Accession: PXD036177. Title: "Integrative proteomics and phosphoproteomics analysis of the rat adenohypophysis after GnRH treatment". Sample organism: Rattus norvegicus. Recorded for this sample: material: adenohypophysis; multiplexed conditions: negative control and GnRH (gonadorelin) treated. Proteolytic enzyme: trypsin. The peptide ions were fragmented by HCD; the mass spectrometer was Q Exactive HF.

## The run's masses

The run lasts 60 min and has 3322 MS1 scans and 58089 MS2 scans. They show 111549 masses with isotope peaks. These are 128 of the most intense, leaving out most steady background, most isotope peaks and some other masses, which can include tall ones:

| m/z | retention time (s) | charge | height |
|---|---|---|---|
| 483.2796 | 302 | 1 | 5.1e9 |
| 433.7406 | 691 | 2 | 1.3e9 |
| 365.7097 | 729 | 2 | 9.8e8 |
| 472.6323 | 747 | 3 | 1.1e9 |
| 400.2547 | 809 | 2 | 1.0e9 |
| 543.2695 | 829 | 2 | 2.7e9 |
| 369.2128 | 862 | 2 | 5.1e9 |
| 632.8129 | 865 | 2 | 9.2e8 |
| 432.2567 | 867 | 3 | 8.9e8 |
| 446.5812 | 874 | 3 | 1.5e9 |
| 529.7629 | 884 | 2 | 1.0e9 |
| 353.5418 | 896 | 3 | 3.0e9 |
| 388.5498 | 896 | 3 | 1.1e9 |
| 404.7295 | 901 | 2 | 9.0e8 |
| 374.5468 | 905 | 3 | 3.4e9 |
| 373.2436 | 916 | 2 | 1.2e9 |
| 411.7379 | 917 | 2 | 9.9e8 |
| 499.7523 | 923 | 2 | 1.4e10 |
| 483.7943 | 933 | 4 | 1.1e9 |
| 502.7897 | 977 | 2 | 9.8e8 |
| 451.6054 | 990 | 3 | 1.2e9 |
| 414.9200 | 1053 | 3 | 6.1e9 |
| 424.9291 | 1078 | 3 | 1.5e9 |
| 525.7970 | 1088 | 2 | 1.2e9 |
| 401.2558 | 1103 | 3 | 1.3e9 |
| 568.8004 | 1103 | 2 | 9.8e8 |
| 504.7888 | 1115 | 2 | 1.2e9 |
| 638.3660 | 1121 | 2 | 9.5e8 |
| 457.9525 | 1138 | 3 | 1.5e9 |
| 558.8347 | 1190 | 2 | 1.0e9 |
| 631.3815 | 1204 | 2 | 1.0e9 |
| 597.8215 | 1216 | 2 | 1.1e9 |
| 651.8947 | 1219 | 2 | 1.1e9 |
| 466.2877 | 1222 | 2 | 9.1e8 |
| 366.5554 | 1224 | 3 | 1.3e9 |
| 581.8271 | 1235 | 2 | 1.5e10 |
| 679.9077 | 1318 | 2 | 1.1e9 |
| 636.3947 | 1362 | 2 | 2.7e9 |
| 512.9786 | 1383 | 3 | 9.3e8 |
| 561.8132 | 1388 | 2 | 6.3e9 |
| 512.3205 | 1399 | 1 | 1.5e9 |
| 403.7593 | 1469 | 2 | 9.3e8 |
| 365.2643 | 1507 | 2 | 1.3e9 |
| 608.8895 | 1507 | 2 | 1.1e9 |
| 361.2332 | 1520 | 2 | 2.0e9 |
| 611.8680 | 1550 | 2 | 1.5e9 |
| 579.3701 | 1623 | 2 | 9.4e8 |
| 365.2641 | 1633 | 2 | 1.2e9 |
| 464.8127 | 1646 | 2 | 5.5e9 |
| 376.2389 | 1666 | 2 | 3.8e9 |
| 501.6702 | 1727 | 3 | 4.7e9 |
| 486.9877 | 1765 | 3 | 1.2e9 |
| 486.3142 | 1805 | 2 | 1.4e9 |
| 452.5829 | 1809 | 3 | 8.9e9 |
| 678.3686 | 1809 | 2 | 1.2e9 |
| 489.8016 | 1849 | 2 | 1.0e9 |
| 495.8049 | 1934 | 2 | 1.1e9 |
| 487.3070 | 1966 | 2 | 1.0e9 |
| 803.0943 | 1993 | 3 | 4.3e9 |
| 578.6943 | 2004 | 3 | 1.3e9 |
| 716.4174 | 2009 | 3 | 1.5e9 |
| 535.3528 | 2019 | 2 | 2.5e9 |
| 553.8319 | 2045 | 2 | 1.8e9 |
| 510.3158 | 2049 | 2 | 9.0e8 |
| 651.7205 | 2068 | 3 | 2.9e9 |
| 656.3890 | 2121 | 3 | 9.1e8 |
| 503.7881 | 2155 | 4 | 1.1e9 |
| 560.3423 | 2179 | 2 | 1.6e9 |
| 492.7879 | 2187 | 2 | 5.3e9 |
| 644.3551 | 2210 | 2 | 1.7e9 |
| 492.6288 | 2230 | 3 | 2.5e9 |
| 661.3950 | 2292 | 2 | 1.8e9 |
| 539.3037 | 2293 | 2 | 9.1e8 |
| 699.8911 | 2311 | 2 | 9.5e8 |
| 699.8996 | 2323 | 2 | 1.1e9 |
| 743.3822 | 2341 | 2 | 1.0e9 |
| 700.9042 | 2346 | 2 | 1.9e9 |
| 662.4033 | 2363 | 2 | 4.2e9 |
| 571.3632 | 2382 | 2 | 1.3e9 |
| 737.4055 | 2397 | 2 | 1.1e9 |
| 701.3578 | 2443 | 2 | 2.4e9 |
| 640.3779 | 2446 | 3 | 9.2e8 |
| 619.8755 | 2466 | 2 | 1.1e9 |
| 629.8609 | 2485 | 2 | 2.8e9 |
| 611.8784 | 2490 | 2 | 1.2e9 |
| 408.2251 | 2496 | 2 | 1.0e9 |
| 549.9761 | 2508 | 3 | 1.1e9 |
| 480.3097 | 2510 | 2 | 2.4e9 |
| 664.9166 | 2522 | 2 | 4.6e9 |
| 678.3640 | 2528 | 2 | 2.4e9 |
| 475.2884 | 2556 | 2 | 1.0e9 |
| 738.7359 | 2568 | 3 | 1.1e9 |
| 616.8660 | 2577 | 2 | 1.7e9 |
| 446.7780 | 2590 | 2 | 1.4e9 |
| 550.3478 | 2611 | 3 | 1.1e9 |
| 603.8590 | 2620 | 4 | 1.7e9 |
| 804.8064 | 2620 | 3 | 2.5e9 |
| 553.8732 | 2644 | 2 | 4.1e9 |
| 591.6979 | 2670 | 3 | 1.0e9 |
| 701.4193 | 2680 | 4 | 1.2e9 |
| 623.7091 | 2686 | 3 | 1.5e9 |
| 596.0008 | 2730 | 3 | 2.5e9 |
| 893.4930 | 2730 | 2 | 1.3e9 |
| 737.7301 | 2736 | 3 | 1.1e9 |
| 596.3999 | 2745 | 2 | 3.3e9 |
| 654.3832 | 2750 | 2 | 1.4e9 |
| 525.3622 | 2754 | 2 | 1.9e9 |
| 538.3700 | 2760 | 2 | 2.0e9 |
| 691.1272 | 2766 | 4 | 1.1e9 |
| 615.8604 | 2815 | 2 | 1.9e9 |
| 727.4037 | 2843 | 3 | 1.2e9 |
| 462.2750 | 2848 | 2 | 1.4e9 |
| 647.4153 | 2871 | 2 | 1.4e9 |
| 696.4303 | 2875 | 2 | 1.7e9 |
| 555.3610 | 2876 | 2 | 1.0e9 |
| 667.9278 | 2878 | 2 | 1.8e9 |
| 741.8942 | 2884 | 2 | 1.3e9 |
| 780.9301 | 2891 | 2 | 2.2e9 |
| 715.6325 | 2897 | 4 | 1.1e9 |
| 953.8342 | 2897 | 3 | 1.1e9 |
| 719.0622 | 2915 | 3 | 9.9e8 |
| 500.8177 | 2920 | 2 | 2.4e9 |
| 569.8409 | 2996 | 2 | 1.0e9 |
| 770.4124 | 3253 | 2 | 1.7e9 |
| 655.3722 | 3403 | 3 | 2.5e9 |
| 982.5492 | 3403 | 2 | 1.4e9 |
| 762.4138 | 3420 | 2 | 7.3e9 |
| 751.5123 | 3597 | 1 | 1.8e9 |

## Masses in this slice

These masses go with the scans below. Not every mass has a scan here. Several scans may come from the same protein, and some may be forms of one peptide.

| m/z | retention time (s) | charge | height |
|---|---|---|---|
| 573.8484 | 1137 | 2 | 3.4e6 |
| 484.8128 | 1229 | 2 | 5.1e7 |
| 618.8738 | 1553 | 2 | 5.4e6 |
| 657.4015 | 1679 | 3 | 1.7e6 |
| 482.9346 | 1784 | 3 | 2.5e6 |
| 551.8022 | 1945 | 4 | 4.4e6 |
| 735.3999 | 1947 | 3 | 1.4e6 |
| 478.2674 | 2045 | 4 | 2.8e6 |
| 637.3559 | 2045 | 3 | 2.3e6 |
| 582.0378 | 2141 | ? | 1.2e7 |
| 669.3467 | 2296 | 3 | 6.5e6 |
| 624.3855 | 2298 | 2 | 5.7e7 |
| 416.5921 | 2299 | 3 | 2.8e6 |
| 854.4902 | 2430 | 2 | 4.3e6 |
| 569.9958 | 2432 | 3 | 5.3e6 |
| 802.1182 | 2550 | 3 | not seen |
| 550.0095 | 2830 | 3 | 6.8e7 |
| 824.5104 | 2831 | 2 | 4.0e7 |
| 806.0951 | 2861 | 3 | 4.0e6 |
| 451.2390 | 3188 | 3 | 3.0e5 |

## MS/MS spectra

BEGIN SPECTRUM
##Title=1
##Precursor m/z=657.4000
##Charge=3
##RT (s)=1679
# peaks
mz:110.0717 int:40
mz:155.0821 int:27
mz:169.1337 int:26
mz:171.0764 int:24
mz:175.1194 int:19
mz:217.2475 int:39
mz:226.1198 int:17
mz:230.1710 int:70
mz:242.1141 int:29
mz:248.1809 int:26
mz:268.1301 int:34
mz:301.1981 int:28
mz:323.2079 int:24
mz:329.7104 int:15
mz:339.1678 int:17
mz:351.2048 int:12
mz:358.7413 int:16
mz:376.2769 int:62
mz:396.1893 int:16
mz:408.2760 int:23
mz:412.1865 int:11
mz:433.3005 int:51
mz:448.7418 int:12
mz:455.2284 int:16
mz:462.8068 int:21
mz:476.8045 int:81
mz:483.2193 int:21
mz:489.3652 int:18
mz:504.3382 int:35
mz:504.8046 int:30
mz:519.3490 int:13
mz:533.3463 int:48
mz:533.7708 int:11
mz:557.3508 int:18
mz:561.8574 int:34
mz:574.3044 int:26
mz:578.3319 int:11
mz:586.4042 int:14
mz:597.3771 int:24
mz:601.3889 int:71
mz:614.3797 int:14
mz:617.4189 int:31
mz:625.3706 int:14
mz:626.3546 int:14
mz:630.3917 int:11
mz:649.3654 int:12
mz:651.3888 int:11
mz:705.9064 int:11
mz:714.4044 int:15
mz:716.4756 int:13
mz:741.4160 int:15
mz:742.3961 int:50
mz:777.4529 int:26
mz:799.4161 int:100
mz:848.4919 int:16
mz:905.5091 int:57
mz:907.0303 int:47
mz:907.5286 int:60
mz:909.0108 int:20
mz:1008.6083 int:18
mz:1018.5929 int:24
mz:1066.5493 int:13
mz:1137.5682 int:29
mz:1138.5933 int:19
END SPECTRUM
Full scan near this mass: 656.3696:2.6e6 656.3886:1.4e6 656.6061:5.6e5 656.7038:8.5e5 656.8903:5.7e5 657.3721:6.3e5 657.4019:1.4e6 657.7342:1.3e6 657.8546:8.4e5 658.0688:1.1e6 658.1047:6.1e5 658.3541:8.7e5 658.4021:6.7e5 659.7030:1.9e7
Best candidate: (tmt)-K(tmt)EVHLGAC(cam)GALK(tmt) (almost certain, 99%)
Source protein: Catenin delta 1 (Ctnnd1, A0ABK0LIE1)
Assignments: 110.07: H immonium; 230.17: tag ion; 358.74: b2²⁺; 376.28: y1; 408.28: b3²⁺; 476.80: b4²⁺; 489.37: y2; 533.35: b5²⁺; 561.86: b6²⁺; 578.33: y9²⁺; 597.38: b7²⁺; 617.42: y4; 705.91: b9²⁺; 716.48: b2; 741.42: b10²⁺; 777.45: y5; 848.49: y6; 905.51: y7; 1018.59: y8

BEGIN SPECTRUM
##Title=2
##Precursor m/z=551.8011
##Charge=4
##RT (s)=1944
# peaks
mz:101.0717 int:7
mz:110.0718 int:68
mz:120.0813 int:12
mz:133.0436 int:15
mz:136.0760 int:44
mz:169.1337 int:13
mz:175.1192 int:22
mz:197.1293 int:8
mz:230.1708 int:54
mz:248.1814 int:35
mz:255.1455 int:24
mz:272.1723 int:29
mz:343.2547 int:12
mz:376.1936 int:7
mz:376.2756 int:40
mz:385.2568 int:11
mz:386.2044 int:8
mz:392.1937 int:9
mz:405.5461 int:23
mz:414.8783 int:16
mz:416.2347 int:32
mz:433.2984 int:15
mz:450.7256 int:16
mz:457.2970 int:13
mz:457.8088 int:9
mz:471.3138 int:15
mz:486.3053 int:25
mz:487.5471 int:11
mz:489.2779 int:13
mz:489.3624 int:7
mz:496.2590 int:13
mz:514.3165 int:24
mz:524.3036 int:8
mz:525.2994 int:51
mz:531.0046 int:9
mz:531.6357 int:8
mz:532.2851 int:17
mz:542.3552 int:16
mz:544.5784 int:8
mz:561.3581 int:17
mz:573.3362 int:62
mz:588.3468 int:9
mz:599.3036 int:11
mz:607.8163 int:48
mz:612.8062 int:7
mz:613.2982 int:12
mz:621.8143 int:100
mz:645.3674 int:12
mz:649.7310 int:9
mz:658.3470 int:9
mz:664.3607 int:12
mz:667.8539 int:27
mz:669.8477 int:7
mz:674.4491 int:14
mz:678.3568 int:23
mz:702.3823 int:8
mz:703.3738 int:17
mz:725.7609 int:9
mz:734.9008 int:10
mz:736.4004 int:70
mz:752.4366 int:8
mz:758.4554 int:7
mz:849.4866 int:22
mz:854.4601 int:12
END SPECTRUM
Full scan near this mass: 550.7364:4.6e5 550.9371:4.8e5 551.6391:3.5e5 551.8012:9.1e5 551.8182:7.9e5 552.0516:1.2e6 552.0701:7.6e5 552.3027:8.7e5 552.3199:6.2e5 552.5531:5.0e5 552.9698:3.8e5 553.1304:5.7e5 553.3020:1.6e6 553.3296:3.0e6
Best candidate: (tmt)-LNGPQDHNHLLYSTIPR (almost certain, 99%)
Source protein: Catenin delta 1 (Ctnnd1, A0ABK0LIE1)
Assignments: 101.07: Q immonium; 110.07: H immonium; 136.08: Y immonium; 175.12: y1; 230.17: tag ion; 255.15: y2-NH3; 272.17: y2; 343.25: b1; 385.26: y3; 414.88: b9³⁺; 457.30: b2; 486.31: y4; 496.26: b7²⁺; 514.32: b3; 573.34: y5; 612.81: b9-H2O²⁺; 613.30: b9-NH3²⁺; 621.81: b9²⁺; 669.85: b10-NH3²⁺; 678.36: b10²⁺; 734.90: b11²⁺; 736.40: y6; 849.49: y7; 854.46: b6

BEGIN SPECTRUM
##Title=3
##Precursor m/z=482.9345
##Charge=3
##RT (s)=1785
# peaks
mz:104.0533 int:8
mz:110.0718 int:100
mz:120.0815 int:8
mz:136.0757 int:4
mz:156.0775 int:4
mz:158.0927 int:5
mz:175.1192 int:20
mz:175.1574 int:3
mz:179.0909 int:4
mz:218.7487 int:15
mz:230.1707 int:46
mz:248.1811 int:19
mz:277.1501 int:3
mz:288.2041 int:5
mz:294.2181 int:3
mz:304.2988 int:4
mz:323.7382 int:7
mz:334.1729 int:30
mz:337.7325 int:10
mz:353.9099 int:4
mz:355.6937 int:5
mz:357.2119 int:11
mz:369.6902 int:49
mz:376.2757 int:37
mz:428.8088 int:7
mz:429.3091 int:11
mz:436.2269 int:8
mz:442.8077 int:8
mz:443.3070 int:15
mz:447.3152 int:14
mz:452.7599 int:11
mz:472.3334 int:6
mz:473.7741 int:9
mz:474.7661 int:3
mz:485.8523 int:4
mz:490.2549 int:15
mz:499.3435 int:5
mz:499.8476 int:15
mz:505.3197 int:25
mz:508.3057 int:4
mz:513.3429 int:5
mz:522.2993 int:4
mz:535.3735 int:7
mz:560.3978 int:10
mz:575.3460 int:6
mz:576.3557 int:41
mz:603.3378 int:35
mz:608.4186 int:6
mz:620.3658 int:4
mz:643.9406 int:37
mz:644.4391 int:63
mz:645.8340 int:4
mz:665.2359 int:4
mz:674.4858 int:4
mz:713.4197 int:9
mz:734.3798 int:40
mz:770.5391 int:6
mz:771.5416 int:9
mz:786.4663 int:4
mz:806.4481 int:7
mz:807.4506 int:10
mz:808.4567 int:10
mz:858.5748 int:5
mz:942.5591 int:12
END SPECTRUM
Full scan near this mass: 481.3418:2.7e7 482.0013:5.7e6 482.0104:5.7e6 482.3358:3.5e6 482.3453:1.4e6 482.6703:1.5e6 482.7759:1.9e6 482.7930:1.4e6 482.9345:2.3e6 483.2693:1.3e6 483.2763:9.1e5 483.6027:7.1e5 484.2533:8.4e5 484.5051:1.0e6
Best candidate: (tmt)-MELMHAEK(tmt) (almost certain, 99%)
Source protein: UTP6 small subunit processome component (Utp6, F1M805)
Assignments: 104.05: M immonium; 110.07: H immonium; 230.17: tag ion; 357.21: y4²⁺; 376.28: y1; 436.23: b5²⁺; 490.25: b2; 505.32: y2; 575.35: a3; 576.36: y3; 603.34: b3; 713.42: y4; 734.38: b4

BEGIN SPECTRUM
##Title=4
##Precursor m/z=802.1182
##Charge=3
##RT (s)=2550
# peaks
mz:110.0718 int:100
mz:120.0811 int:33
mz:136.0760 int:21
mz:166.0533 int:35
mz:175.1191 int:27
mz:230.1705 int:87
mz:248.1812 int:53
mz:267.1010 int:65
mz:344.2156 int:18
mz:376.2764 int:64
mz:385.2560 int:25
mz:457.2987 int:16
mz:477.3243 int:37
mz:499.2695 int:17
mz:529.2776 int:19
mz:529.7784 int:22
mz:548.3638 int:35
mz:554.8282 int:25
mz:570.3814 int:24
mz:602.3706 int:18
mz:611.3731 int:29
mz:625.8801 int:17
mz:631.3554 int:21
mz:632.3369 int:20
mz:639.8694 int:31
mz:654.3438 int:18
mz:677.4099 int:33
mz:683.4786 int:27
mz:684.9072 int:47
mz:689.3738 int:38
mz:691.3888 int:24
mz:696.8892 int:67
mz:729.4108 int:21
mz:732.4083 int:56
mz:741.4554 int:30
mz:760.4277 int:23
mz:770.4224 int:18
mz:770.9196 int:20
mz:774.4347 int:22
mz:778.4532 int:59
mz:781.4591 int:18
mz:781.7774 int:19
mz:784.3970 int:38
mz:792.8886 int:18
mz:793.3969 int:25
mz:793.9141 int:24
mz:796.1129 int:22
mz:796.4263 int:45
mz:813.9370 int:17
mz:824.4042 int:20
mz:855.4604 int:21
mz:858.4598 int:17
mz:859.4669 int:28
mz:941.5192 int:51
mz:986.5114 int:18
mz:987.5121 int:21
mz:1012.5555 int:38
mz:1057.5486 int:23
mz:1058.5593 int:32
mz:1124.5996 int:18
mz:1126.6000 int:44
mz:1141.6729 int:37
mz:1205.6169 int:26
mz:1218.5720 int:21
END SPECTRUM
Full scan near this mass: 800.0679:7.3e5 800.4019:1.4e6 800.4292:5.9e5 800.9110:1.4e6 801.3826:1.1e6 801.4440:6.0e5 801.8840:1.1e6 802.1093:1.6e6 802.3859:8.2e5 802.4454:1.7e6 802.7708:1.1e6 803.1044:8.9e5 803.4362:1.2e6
Best candidate: (tmt)-NLIIIETDHNAYTEATK(tmt) (highly likely, 90%)
Source protein: Splicing factor 3B subunit 3 (Sf3b3, E9PT66)
Assignments: 110.07: H immonium; 136.08: Y immonium; 230.17: tag ion; 344.22: b1; 376.28: y1; 457.30: b2; 477.32: y2; 548.36: y3; 570.38: b3; 631.36: b9-NH3²⁺; 632.34: y9²⁺; 639.87: b9²⁺; 677.41: y4; 683.48: b4; 696.89: b10²⁺; 732.41: b11²⁺; 778.45: y5; 796.11: precursor-H2O³⁺; 796.43: precursor-NH3³⁺; 813.94: b12²⁺; 855.46: b13-H2O²⁺; 941.52: y6; 1012.56: y7; 1126.60: y8; 1141.67: b8

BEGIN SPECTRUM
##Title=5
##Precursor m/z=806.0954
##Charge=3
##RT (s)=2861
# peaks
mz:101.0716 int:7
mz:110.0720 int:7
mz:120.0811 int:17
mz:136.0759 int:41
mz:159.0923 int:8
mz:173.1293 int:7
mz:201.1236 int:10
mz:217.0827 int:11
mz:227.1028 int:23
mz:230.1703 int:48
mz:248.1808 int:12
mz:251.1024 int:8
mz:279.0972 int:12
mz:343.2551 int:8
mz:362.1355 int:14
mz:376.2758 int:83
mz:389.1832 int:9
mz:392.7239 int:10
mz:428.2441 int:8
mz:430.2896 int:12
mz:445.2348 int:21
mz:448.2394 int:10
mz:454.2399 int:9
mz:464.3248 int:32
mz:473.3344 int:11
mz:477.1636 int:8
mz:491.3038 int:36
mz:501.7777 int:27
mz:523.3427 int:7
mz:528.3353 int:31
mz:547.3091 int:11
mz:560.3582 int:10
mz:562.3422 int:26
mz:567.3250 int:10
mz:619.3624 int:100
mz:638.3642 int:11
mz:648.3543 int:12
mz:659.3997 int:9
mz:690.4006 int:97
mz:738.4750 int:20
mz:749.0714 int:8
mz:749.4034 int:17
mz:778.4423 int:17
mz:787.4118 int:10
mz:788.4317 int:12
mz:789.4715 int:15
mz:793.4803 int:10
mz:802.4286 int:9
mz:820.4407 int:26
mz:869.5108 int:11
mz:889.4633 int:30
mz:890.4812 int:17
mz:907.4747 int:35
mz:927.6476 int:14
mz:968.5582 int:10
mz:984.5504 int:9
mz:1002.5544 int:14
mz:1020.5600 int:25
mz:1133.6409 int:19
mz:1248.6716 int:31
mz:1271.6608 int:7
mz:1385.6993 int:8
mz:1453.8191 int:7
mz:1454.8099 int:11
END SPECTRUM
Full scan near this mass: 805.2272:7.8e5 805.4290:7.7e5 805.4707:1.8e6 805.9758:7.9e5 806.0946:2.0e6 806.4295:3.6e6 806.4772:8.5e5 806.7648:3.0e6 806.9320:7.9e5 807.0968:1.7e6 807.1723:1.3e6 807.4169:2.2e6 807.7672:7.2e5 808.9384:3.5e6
Best candidate: (tmt)-W(diox)VTTASLLDYDTVAGADK(tmt) (highly likely, 90%)
Source protein: Splicing factor 3B subunit 3 (Sf3b3, E9PT66)
Assignments: 136.08: Y immonium; 159.09: W immonium; 173.13: VT-CO internal; 201.12: VT internal; 217.08: DT internal; 230.17: tag ion; 251.10: DY-CO internal; 279.10: DY internal; 376.28: y1; 448.24: b1; 491.30: y2; 547.31: b2; 562.34: y3; 619.36: y4; 648.35: b3; 690.40: y5; 749.40: b4; 789.47: y6; 802.43: b5-H2O; 820.44: b5; 889.46: b6-H2O; 907.47: b6; 1002.55: b7-H2O; 1020.56: b7; 1133.64: b8; 1248.67: b9

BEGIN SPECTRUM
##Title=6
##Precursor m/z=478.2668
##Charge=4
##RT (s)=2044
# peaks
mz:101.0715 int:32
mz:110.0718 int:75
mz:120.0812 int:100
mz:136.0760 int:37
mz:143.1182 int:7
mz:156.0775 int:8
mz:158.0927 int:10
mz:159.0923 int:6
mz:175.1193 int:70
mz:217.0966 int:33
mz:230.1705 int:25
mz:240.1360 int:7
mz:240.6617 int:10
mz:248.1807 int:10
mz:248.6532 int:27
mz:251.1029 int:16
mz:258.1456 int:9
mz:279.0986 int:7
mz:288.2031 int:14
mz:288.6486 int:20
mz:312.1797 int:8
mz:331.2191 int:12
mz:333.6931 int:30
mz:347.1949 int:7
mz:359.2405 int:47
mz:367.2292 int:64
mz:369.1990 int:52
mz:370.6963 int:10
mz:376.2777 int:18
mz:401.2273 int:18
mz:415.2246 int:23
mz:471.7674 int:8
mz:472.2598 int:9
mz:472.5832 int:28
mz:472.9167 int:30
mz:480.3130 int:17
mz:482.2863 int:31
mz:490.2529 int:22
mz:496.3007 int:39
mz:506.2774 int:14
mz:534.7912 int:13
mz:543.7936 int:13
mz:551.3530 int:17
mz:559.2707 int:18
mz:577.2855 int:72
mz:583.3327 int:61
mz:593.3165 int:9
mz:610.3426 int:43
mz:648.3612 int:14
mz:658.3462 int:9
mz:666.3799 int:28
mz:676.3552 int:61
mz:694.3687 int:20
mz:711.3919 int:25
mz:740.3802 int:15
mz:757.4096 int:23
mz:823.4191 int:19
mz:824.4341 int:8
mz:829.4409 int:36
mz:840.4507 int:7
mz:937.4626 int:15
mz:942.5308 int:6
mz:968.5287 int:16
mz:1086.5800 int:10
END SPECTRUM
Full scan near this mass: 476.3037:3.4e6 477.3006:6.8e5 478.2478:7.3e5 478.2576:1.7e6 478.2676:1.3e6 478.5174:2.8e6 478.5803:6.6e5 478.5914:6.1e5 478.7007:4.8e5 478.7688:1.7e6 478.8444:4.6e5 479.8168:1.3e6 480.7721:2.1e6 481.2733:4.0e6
Best candidate: (tmt)-HIAN(deam)YISGIQTIGHR (almost certain, 99%)
Source protein: Splicing factor 3B subunit 3 (Sf3b3, E9PT66)
Assignments: 101.07: Q immonium; 110.07: H immonium; 136.08: Y immonium; 158.09: y1-NH3; 175.12: y1; 230.17: tag ion; 240.14: ISG-H2O internal; 240.66: b2²⁺; 251.10: N(deam)Y-CO internal; 258.15: ISG internal; 279.10: N(deam)Y internal; 312.18: y2; 333.69: b4²⁺; 347.19: y6-H2O²⁺; 367.23: b1; 369.20: y3; 415.22: b5²⁺; 471.77: b6²⁺; 480.31: b2; 482.29: y4; 506.28: b7-H2O²⁺; 534.79: b8-H2O²⁺; 543.79: b8²⁺; 551.35: b3; 583.33: y5; 666.38: b4; 694.37: y6-NH3; 711.39: y6; 829.44: b5; 942.53: b6; 968.53: y9; 1086.58: b8

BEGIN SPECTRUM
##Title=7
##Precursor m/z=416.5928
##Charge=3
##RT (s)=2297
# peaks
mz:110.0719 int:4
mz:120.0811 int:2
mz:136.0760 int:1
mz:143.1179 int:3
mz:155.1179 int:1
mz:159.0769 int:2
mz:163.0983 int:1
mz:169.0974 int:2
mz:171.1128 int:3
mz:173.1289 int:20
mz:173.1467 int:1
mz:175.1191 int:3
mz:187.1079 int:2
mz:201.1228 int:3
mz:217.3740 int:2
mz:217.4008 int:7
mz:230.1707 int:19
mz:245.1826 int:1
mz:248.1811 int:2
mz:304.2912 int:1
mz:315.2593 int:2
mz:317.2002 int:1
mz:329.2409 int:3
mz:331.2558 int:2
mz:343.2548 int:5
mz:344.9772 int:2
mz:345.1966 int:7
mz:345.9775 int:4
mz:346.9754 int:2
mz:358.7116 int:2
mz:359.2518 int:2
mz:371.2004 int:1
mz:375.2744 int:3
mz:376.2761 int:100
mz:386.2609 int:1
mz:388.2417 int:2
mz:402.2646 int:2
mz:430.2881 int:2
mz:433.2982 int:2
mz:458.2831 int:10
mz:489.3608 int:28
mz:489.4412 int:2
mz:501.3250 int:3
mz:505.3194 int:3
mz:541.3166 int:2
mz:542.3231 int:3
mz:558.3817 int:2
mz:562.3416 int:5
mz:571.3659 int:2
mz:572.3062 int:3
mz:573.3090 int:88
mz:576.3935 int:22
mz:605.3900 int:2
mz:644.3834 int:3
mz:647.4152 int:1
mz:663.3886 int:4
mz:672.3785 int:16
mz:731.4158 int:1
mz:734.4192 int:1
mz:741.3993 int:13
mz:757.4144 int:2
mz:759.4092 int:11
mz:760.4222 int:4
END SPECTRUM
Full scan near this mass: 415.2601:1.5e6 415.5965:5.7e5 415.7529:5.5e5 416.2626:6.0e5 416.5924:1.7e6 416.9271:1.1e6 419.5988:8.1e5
Best candidate: (tmt)-DLDVSIK(tmt) (highly likely, 95%)
Source protein: AP-1 complex subunit gamma (Ap1g1, A0A8I5Y697)
Assignments: 169.10: VS-H2O internal; 173.13: SI-CO internal; 187.11: VS internal; 201.12: SI internal; 230.17: tag ion; 245.18: y2²⁺; 317.20: a1; 345.20: b1; 359.25: y1-NH3; 376.28: y1; 430.29: a2; 458.28: b2; 489.36: y2; 558.38: y3-H2O; 573.31: b3; 576.39: y3; 644.38: a4; 672.38: b4; 731.42: a5; 741.40: b5-H2O; 759.41: b5

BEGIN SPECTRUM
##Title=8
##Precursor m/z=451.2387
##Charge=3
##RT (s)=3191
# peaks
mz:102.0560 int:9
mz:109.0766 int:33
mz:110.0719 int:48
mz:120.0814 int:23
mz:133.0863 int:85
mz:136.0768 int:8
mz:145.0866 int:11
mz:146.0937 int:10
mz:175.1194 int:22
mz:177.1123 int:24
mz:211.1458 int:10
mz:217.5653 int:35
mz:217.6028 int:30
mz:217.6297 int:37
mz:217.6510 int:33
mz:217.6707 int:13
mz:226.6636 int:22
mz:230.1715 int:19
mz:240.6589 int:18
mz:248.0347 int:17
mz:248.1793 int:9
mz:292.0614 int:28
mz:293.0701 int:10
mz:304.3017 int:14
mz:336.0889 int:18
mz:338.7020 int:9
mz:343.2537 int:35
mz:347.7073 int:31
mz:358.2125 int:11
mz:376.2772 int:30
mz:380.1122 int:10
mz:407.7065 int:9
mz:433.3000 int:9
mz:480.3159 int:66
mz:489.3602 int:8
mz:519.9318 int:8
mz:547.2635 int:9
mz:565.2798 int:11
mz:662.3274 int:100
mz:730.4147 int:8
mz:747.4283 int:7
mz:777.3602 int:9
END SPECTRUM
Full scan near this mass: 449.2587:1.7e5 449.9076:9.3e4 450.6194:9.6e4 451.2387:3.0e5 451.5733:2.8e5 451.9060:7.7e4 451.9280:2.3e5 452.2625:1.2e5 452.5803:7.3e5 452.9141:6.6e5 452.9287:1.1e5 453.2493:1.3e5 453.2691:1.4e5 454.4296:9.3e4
Best candidate: unassigned

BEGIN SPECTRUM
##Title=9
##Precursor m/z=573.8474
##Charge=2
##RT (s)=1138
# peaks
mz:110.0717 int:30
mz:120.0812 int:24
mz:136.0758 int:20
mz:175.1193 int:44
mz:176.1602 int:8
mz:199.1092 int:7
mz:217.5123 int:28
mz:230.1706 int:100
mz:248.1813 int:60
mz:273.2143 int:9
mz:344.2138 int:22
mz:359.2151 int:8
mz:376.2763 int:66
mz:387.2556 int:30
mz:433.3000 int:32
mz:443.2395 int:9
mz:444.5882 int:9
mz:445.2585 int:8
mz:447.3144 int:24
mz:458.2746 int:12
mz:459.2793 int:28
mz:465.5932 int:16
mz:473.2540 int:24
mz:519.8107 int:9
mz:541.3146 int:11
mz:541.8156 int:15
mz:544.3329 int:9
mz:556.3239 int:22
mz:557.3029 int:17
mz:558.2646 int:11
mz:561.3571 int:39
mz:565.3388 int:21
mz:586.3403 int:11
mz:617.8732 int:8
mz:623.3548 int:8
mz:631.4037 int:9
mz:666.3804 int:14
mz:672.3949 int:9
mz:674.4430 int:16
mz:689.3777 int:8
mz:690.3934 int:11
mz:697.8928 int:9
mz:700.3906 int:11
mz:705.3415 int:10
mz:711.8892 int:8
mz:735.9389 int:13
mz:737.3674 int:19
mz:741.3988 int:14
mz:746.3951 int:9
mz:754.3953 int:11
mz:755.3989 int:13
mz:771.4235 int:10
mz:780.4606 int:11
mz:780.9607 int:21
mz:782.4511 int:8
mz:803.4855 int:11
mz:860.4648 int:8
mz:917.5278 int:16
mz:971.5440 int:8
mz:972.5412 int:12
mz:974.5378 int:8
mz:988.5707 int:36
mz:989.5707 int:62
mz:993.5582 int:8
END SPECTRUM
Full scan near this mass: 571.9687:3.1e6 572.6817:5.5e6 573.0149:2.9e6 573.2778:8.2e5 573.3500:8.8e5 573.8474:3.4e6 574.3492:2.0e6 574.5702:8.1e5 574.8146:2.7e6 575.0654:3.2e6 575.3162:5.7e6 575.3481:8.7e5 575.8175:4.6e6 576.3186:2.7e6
Best candidate: (tmt)-GGIEGGAK(tmt) (almost certain, 98%)
Source protein: UPF0415 protein C7orf25 homolog (Q5M888)
Assignments: 230.17: tag ion; 344.21: b2; 376.28: y1; 447.31: y2; 544.33: y4-NH3; 561.36: y4; 565.34: precursor-NH3²⁺; 586.34: b4; 672.39: y5-H2O; 690.39: y5; 700.39: b6; 771.42: b7; 803.49: y6

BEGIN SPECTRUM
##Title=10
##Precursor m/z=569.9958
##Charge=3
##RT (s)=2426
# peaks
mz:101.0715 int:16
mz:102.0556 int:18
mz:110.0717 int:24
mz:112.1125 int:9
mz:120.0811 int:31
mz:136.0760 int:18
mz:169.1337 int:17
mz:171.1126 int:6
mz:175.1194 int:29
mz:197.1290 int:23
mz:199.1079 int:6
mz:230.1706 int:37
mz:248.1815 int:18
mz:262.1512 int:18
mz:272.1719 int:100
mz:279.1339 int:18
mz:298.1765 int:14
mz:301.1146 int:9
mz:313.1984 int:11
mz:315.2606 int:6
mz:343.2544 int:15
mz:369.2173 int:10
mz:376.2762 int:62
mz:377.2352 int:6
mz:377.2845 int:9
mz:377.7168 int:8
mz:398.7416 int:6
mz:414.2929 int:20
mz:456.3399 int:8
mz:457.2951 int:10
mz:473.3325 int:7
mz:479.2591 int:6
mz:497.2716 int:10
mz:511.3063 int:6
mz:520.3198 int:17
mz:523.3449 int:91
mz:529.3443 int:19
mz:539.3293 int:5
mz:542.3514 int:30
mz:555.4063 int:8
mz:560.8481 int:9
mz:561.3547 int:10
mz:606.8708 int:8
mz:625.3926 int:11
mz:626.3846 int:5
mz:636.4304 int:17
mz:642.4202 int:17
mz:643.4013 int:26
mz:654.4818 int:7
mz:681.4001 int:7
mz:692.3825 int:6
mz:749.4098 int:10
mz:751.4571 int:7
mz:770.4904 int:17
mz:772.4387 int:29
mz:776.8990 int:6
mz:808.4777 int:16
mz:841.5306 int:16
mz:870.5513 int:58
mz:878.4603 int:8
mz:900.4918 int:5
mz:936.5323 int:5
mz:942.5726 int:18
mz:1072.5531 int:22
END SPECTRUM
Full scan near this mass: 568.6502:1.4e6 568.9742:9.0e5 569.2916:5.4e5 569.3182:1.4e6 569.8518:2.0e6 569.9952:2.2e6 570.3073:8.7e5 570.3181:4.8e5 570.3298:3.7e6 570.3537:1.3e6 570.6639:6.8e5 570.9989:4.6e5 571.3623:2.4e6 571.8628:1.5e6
Best candidate: (tmt)-LAQTEQGDIFK(tmt) (almost certain, 99%)
Source protein: Splicing factor 3B subunit 3 (Sf3b3, E9PT66)
Assignments: 101.07: Q immonium; 102.06: E immonium; 120.08: F immonium; 230.17: tag ion; 301.11: QGD internal; 315.26: a1; 343.25: b1; 376.28: y1; 414.29: b2; 523.34: y2; 542.35: b3; 625.39: b4-H2O; 636.43: y3; 643.40: b4; 751.46: y4; 772.44: b5; 808.48: y5; 900.49: b6; 936.53: y6; 1072.55: b8

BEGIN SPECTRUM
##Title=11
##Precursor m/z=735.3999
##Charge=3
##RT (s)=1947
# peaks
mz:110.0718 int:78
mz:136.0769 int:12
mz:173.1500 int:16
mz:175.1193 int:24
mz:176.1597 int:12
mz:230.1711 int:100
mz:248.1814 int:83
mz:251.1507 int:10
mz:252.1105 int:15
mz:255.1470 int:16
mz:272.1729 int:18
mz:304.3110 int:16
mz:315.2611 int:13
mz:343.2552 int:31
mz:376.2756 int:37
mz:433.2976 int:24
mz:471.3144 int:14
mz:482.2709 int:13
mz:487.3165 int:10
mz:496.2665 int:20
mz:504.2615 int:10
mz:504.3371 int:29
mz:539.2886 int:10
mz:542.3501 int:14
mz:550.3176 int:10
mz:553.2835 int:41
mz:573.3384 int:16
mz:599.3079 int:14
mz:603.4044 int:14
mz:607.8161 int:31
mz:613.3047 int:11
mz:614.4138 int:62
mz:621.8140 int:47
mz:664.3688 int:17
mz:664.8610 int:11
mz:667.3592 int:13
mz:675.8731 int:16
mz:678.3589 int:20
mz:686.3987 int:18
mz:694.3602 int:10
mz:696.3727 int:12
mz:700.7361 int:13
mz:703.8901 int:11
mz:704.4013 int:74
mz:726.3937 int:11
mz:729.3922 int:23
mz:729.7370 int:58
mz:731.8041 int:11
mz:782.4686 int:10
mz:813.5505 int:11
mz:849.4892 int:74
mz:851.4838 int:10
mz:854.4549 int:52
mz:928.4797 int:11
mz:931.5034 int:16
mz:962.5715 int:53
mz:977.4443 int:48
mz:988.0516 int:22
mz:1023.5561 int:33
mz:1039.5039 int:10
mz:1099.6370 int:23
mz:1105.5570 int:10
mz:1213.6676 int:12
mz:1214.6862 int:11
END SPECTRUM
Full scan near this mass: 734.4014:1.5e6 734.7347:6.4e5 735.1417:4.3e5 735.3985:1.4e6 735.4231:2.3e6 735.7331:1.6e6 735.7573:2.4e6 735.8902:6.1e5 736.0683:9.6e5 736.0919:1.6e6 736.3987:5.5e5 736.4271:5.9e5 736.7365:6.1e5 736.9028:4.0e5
The same neutral mass as scan 2, at another charge and at about the same time. Recurring here: that scan's b6, b7²⁺, b9²⁺, b10²⁺, y1, y2, y5 and y7.
Best candidate: (tmt)-LNGPQDHNHLLYSTIPR (almost certain, 99%)
Source protein: Catenin delta 1 (Ctnnd1, A0ABK0LIE1)
Assignments: 110.07: H immonium; 136.08: Y immonium; 175.12: y1; 230.17: tag ion; 251.15: HL internal; 252.11: HN internal; 255.15: y2-NH3; 272.17: y2; 315.26: a1; 343.26: b1; 496.27: b7²⁺; 550.32: y9²⁺; 553.28: b8²⁺; 573.34: y5; 613.30: b9-NH3²⁺; 621.81: b9²⁺; 667.36: y11-NH3²⁺; 675.87: y11²⁺; 678.36: b10²⁺; 726.39: b11-NH3²⁺; 729.39: precursor-H2O³⁺; 849.49: y7; 854.45: b6; 962.57: y8; 1099.64: y9; 1105.56: b8; 1213.67: y10

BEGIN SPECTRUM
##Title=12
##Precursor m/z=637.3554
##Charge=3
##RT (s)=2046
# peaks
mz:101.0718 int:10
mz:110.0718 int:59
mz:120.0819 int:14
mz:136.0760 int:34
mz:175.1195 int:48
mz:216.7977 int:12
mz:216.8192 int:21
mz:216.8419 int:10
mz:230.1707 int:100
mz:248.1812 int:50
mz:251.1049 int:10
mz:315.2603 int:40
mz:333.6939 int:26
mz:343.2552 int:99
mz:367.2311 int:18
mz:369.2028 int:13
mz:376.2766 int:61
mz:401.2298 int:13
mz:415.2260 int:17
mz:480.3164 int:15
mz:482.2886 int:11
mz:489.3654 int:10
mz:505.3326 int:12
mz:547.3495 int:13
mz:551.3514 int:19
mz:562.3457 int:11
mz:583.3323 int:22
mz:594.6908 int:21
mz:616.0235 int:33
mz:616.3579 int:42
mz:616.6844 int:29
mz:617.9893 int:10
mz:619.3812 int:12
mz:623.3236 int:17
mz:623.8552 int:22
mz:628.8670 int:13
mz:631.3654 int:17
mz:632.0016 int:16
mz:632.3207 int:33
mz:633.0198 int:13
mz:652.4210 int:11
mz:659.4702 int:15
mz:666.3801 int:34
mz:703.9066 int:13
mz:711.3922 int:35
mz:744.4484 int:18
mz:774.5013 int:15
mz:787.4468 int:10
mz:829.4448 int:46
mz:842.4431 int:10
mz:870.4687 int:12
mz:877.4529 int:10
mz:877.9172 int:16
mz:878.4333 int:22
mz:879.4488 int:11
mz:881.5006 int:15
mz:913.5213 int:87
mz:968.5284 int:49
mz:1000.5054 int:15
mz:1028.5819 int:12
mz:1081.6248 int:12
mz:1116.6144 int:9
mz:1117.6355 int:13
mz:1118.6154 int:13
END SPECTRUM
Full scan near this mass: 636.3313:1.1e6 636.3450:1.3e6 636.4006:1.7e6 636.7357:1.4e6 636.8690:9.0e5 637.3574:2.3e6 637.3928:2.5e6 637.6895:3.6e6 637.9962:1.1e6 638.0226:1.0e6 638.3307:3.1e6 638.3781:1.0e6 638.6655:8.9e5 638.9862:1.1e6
Same neutral mass as scan 6, in a different charge state and at about the same time. Recurring here: that scan's b5, b5²⁺, y1, y3, y4, y5, y6 and y9.
Best candidate: (tmt)-HIAN(deam)YISGIQTIGHR (almost certain, 99%)
Source protein: Splicing factor 3B subunit 3 (Sf3b3, E9PT66)
Assignments: 101.07: Q immonium; 110.07: H immonium; 136.08: Y immonium; 175.12: y1; 230.17: tag ion; 333.69: b4²⁺; 367.23: b1; 369.20: y3; 415.23: b5²⁺; 480.32: b2; 482.29: y4; 551.35: b3; 583.33: y5; 666.38: b4; 711.39: y6; 829.44: b5; 881.50: y8; 968.53: y9; 1081.62: y10

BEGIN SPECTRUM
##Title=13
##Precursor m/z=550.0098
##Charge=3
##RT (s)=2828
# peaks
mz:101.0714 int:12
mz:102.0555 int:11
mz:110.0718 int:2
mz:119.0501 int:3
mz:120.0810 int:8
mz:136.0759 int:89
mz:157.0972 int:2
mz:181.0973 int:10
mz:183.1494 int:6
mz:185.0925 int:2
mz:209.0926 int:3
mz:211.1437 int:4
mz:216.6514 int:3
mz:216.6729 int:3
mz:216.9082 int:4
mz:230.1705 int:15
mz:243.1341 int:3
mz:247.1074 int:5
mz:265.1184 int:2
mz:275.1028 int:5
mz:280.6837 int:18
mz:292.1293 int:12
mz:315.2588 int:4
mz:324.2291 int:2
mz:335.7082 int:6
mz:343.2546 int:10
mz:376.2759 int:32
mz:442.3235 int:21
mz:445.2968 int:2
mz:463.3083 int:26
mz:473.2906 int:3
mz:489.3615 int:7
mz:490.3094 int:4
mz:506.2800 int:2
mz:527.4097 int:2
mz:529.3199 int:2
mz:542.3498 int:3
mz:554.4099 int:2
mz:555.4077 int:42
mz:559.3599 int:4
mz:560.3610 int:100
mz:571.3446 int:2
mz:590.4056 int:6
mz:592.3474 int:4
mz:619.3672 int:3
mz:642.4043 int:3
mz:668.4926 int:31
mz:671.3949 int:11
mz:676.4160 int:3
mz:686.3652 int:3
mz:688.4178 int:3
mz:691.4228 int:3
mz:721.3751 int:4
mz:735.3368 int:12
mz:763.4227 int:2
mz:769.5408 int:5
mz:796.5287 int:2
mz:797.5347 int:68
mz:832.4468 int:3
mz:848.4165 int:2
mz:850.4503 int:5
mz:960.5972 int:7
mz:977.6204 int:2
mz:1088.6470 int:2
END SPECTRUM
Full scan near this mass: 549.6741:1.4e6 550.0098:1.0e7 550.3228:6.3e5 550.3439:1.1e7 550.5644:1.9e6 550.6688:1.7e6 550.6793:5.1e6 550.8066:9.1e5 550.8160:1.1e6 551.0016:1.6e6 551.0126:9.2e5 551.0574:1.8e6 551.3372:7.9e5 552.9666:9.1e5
Best candidate: (tmt)-IVILEYQPSK(tmt) (almost certain, 99%)
Source protein: Splicing factor 3B subunit 3 (Sf3b3, E9PT66)
Assignments: 101.07: Q immonium; 102.06: E immonium; 136.08: Y immonium; 157.10: PS-CO internal; 185.09: PS internal; 230.17: tag ion; 243.13: LE internal; 280.68: y3²⁺; 292.13: YQ internal; 315.26: a1; 335.71: y4-H2O²⁺; 343.25: b1; 376.28: y1; 442.32: b2; 445.30: y2-H2O; 463.31: y2; 527.41: a3; 542.35: y3-H2O; 555.41: b3; 560.36: y3; 668.49: b4; 671.39: y4-NH3; 688.42: y4; 769.54: a5; 797.53: b5; 960.60: b6; 1088.65: b7

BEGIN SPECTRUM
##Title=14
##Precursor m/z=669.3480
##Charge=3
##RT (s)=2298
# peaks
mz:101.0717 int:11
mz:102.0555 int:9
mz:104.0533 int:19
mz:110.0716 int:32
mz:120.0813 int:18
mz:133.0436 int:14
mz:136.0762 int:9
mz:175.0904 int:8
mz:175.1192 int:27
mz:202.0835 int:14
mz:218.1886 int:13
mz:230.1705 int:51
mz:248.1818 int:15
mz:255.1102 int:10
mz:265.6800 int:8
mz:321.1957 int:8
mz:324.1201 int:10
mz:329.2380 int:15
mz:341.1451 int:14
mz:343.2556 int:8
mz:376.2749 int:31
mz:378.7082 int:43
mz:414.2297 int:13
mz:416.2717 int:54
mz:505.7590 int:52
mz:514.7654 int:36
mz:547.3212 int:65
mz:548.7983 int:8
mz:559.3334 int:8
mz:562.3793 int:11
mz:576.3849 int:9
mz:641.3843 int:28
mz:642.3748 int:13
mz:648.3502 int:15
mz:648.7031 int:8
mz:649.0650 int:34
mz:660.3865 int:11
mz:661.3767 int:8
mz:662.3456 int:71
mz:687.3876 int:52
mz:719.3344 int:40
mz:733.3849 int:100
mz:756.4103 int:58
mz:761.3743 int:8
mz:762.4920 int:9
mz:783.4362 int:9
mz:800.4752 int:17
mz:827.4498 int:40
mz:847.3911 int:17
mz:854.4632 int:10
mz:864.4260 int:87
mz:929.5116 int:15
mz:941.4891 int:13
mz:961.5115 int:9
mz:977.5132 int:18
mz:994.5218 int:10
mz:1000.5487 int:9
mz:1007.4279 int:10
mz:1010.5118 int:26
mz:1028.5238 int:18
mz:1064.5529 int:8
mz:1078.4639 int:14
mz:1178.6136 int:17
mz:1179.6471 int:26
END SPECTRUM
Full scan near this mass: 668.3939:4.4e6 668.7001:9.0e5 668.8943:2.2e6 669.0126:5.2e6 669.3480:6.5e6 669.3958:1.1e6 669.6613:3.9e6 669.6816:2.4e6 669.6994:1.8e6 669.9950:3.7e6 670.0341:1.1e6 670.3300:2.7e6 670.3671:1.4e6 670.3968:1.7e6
Best candidate: (tmt)-VSPQDANSLMAN(deam)GTLTR at M+1 (highly likely, 90%)
Source protein: Catenin delta 1 (Ctnnd1, A0ABK0LIE1)
Assignments: 101.07: Q immonium; 104.05: M immonium; 175.12: y1; 202.08: NS internal; 230.17: tag ion; 329.24: b1; 341.15: PQD internal; 416.27: b2; 547.32: y5; 641.38: b4; 662.35: y6; 733.38: y7; 756.41: b5; 827.45: b6; 864.43: y8; 941.49: b7; 977.51: y9; 1010.51: b8-H2O; 1028.52: b8

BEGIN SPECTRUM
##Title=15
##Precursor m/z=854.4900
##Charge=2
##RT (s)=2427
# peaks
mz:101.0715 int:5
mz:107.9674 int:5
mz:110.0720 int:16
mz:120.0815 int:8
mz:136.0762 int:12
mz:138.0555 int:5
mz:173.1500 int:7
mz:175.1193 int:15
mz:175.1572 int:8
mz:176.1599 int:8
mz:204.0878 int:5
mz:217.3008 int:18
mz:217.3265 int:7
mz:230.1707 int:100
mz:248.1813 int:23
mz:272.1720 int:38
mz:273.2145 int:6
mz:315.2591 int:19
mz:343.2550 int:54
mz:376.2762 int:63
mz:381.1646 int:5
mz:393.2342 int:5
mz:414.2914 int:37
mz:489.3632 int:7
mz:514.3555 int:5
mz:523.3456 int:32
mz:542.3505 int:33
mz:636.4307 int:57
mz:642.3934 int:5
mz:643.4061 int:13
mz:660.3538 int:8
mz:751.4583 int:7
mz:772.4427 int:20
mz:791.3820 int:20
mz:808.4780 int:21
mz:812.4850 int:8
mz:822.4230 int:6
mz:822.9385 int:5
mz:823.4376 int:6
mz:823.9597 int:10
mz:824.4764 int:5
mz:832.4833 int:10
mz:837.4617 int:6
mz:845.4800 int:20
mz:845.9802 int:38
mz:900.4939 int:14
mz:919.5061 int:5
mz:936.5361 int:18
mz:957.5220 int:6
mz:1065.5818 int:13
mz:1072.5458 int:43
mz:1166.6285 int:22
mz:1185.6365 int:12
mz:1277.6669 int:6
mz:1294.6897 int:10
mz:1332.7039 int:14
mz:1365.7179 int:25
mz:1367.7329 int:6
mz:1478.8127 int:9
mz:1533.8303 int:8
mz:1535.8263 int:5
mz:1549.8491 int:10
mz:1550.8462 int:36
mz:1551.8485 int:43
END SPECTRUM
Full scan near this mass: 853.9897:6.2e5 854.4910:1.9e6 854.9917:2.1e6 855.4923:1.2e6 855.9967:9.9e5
Same neutral mass as scan 10, at another charge and at about the same time. Recurring here: that scan's b6, b8, y1, y2, y3, y4, y5 and y6.
Best candidate: (tmt)-LAQTEQGDIFK(tmt) (almost certain, 99%)
Source protein: Splicing factor 3B subunit 3 (Sf3b3, E9PT66)
Assignments: 101.07: Q immonium; 120.08: F immonium; 230.17: tag ion; 315.26: a1; 343.26: b1; 376.28: y1; 414.29: b2; 514.36: a3; 523.35: y2; 542.35: b3; 636.43: y3; 643.41: b4; 751.46: y4; 772.44: b5; 808.48: y5; 845.48: precursor-H2O²⁺; 845.98: precursor-NH3²⁺; 900.49: b6; 919.51: y6-NH3; 936.54: y6; 957.52: b7; 1065.58: y7; 1072.55: b8; 1166.63: y8; 1185.64: b9; 1277.67: y9-NH3; 1294.69: y9; 1332.70: b10; 1365.72: y10

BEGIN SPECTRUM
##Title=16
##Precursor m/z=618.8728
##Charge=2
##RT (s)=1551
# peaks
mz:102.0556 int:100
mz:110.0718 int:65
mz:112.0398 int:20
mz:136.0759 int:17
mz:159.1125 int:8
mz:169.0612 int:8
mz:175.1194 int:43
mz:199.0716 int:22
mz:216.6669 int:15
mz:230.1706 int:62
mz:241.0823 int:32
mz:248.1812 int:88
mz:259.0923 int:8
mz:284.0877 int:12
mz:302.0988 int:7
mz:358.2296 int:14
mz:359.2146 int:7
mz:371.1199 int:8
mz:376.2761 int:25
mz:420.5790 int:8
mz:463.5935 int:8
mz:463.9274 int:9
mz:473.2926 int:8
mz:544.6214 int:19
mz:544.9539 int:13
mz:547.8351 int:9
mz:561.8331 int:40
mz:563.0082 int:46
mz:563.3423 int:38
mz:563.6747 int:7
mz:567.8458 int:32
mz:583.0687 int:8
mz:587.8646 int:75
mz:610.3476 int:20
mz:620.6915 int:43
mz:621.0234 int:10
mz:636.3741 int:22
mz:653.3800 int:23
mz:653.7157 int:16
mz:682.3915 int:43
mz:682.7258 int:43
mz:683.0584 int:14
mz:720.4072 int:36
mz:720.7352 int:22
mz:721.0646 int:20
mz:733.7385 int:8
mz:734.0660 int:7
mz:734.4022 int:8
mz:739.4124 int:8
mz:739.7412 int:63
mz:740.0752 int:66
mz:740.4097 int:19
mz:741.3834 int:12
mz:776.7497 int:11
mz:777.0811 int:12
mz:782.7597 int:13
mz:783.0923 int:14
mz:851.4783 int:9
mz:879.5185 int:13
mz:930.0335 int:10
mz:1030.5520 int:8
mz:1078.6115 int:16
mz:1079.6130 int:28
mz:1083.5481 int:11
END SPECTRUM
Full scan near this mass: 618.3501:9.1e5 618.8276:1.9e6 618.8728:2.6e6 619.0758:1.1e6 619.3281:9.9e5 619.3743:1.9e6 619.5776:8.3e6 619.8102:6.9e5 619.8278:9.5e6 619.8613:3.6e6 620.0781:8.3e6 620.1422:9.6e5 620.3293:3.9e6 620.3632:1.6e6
Best candidate: unknown

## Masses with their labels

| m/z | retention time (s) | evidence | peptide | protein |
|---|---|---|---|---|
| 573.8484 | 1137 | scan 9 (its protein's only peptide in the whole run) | (tmt)-GGIEGGAK(tmt) | UPF0415 protein C7orf25 homolog (Q5M888) (rests on one peptide) |
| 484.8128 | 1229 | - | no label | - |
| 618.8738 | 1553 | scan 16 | no label | - |
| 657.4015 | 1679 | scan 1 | (tmt)-K(tmt)EVHLGAC(cam)GALK(tmt) | Ctnnd1 |
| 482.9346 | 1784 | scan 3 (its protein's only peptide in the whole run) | (tmt)-MELMHAEK(tmt) | Utp6 (rests on one peptide) |
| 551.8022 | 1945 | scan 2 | (tmt)-LNGPQDHNHLLYSTIPR | Ctnnd1 |
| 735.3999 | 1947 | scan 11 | (tmt)-LNGPQDHNHLLYSTIPR | Ctnnd1 |
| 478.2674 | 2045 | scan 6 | (tmt)-HIAN(deam)YISGIQTIGHR | Sf3b3 |
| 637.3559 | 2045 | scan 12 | (tmt)-HIAN(deam)YISGIQTIGHR | Sf3b3 |
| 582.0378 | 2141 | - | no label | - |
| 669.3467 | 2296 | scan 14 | (tmt)-VSPQDANSLMAN(deam)GTLTR at M+1 | Ctnnd1 |
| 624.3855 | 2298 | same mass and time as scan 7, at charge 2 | (tmt)-DLDVSIK(tmt) | Ap1g1 |
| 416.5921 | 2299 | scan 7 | (tmt)-DLDVSIK(tmt) | Ap1g1 |
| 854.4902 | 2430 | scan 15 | (tmt)-LAQTEQGDIFK(tmt) | Sf3b3 |
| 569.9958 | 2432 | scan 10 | (tmt)-LAQTEQGDIFK(tmt) | Sf3b3 |
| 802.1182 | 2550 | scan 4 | (tmt)-NLIIIETDHNAYTEATK(tmt) | Sf3b3 |
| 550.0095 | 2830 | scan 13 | (tmt)-IVILEYQPSK(tmt) | Sf3b3 |
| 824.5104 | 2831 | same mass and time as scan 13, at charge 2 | (tmt)-IVILEYQPSK(tmt) | Sf3b3 |
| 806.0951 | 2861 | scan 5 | (tmt)-W(diox)VTTASLLDYDTVAGADK(tmt) | Sf3b3 |
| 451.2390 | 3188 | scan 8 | no label | - |

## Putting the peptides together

- Scans 1, 2, 11 and 14: 3 peptides of Catenin delta 1 (Ctnnd1, A0ABK0LIE1). These scans cover residues 46-62, 85-101 and 422-433 of its 967 residues.
- Scans 4, 5, 6, 10, 12, 13 and 15: 5 peptides of Splicing factor 3B subunit 3 (Sf3b3, E9PT66). These scans cover residues 87-96, 302-312, 796-812, 985-999 and 1032-1049 of its 1217 residues.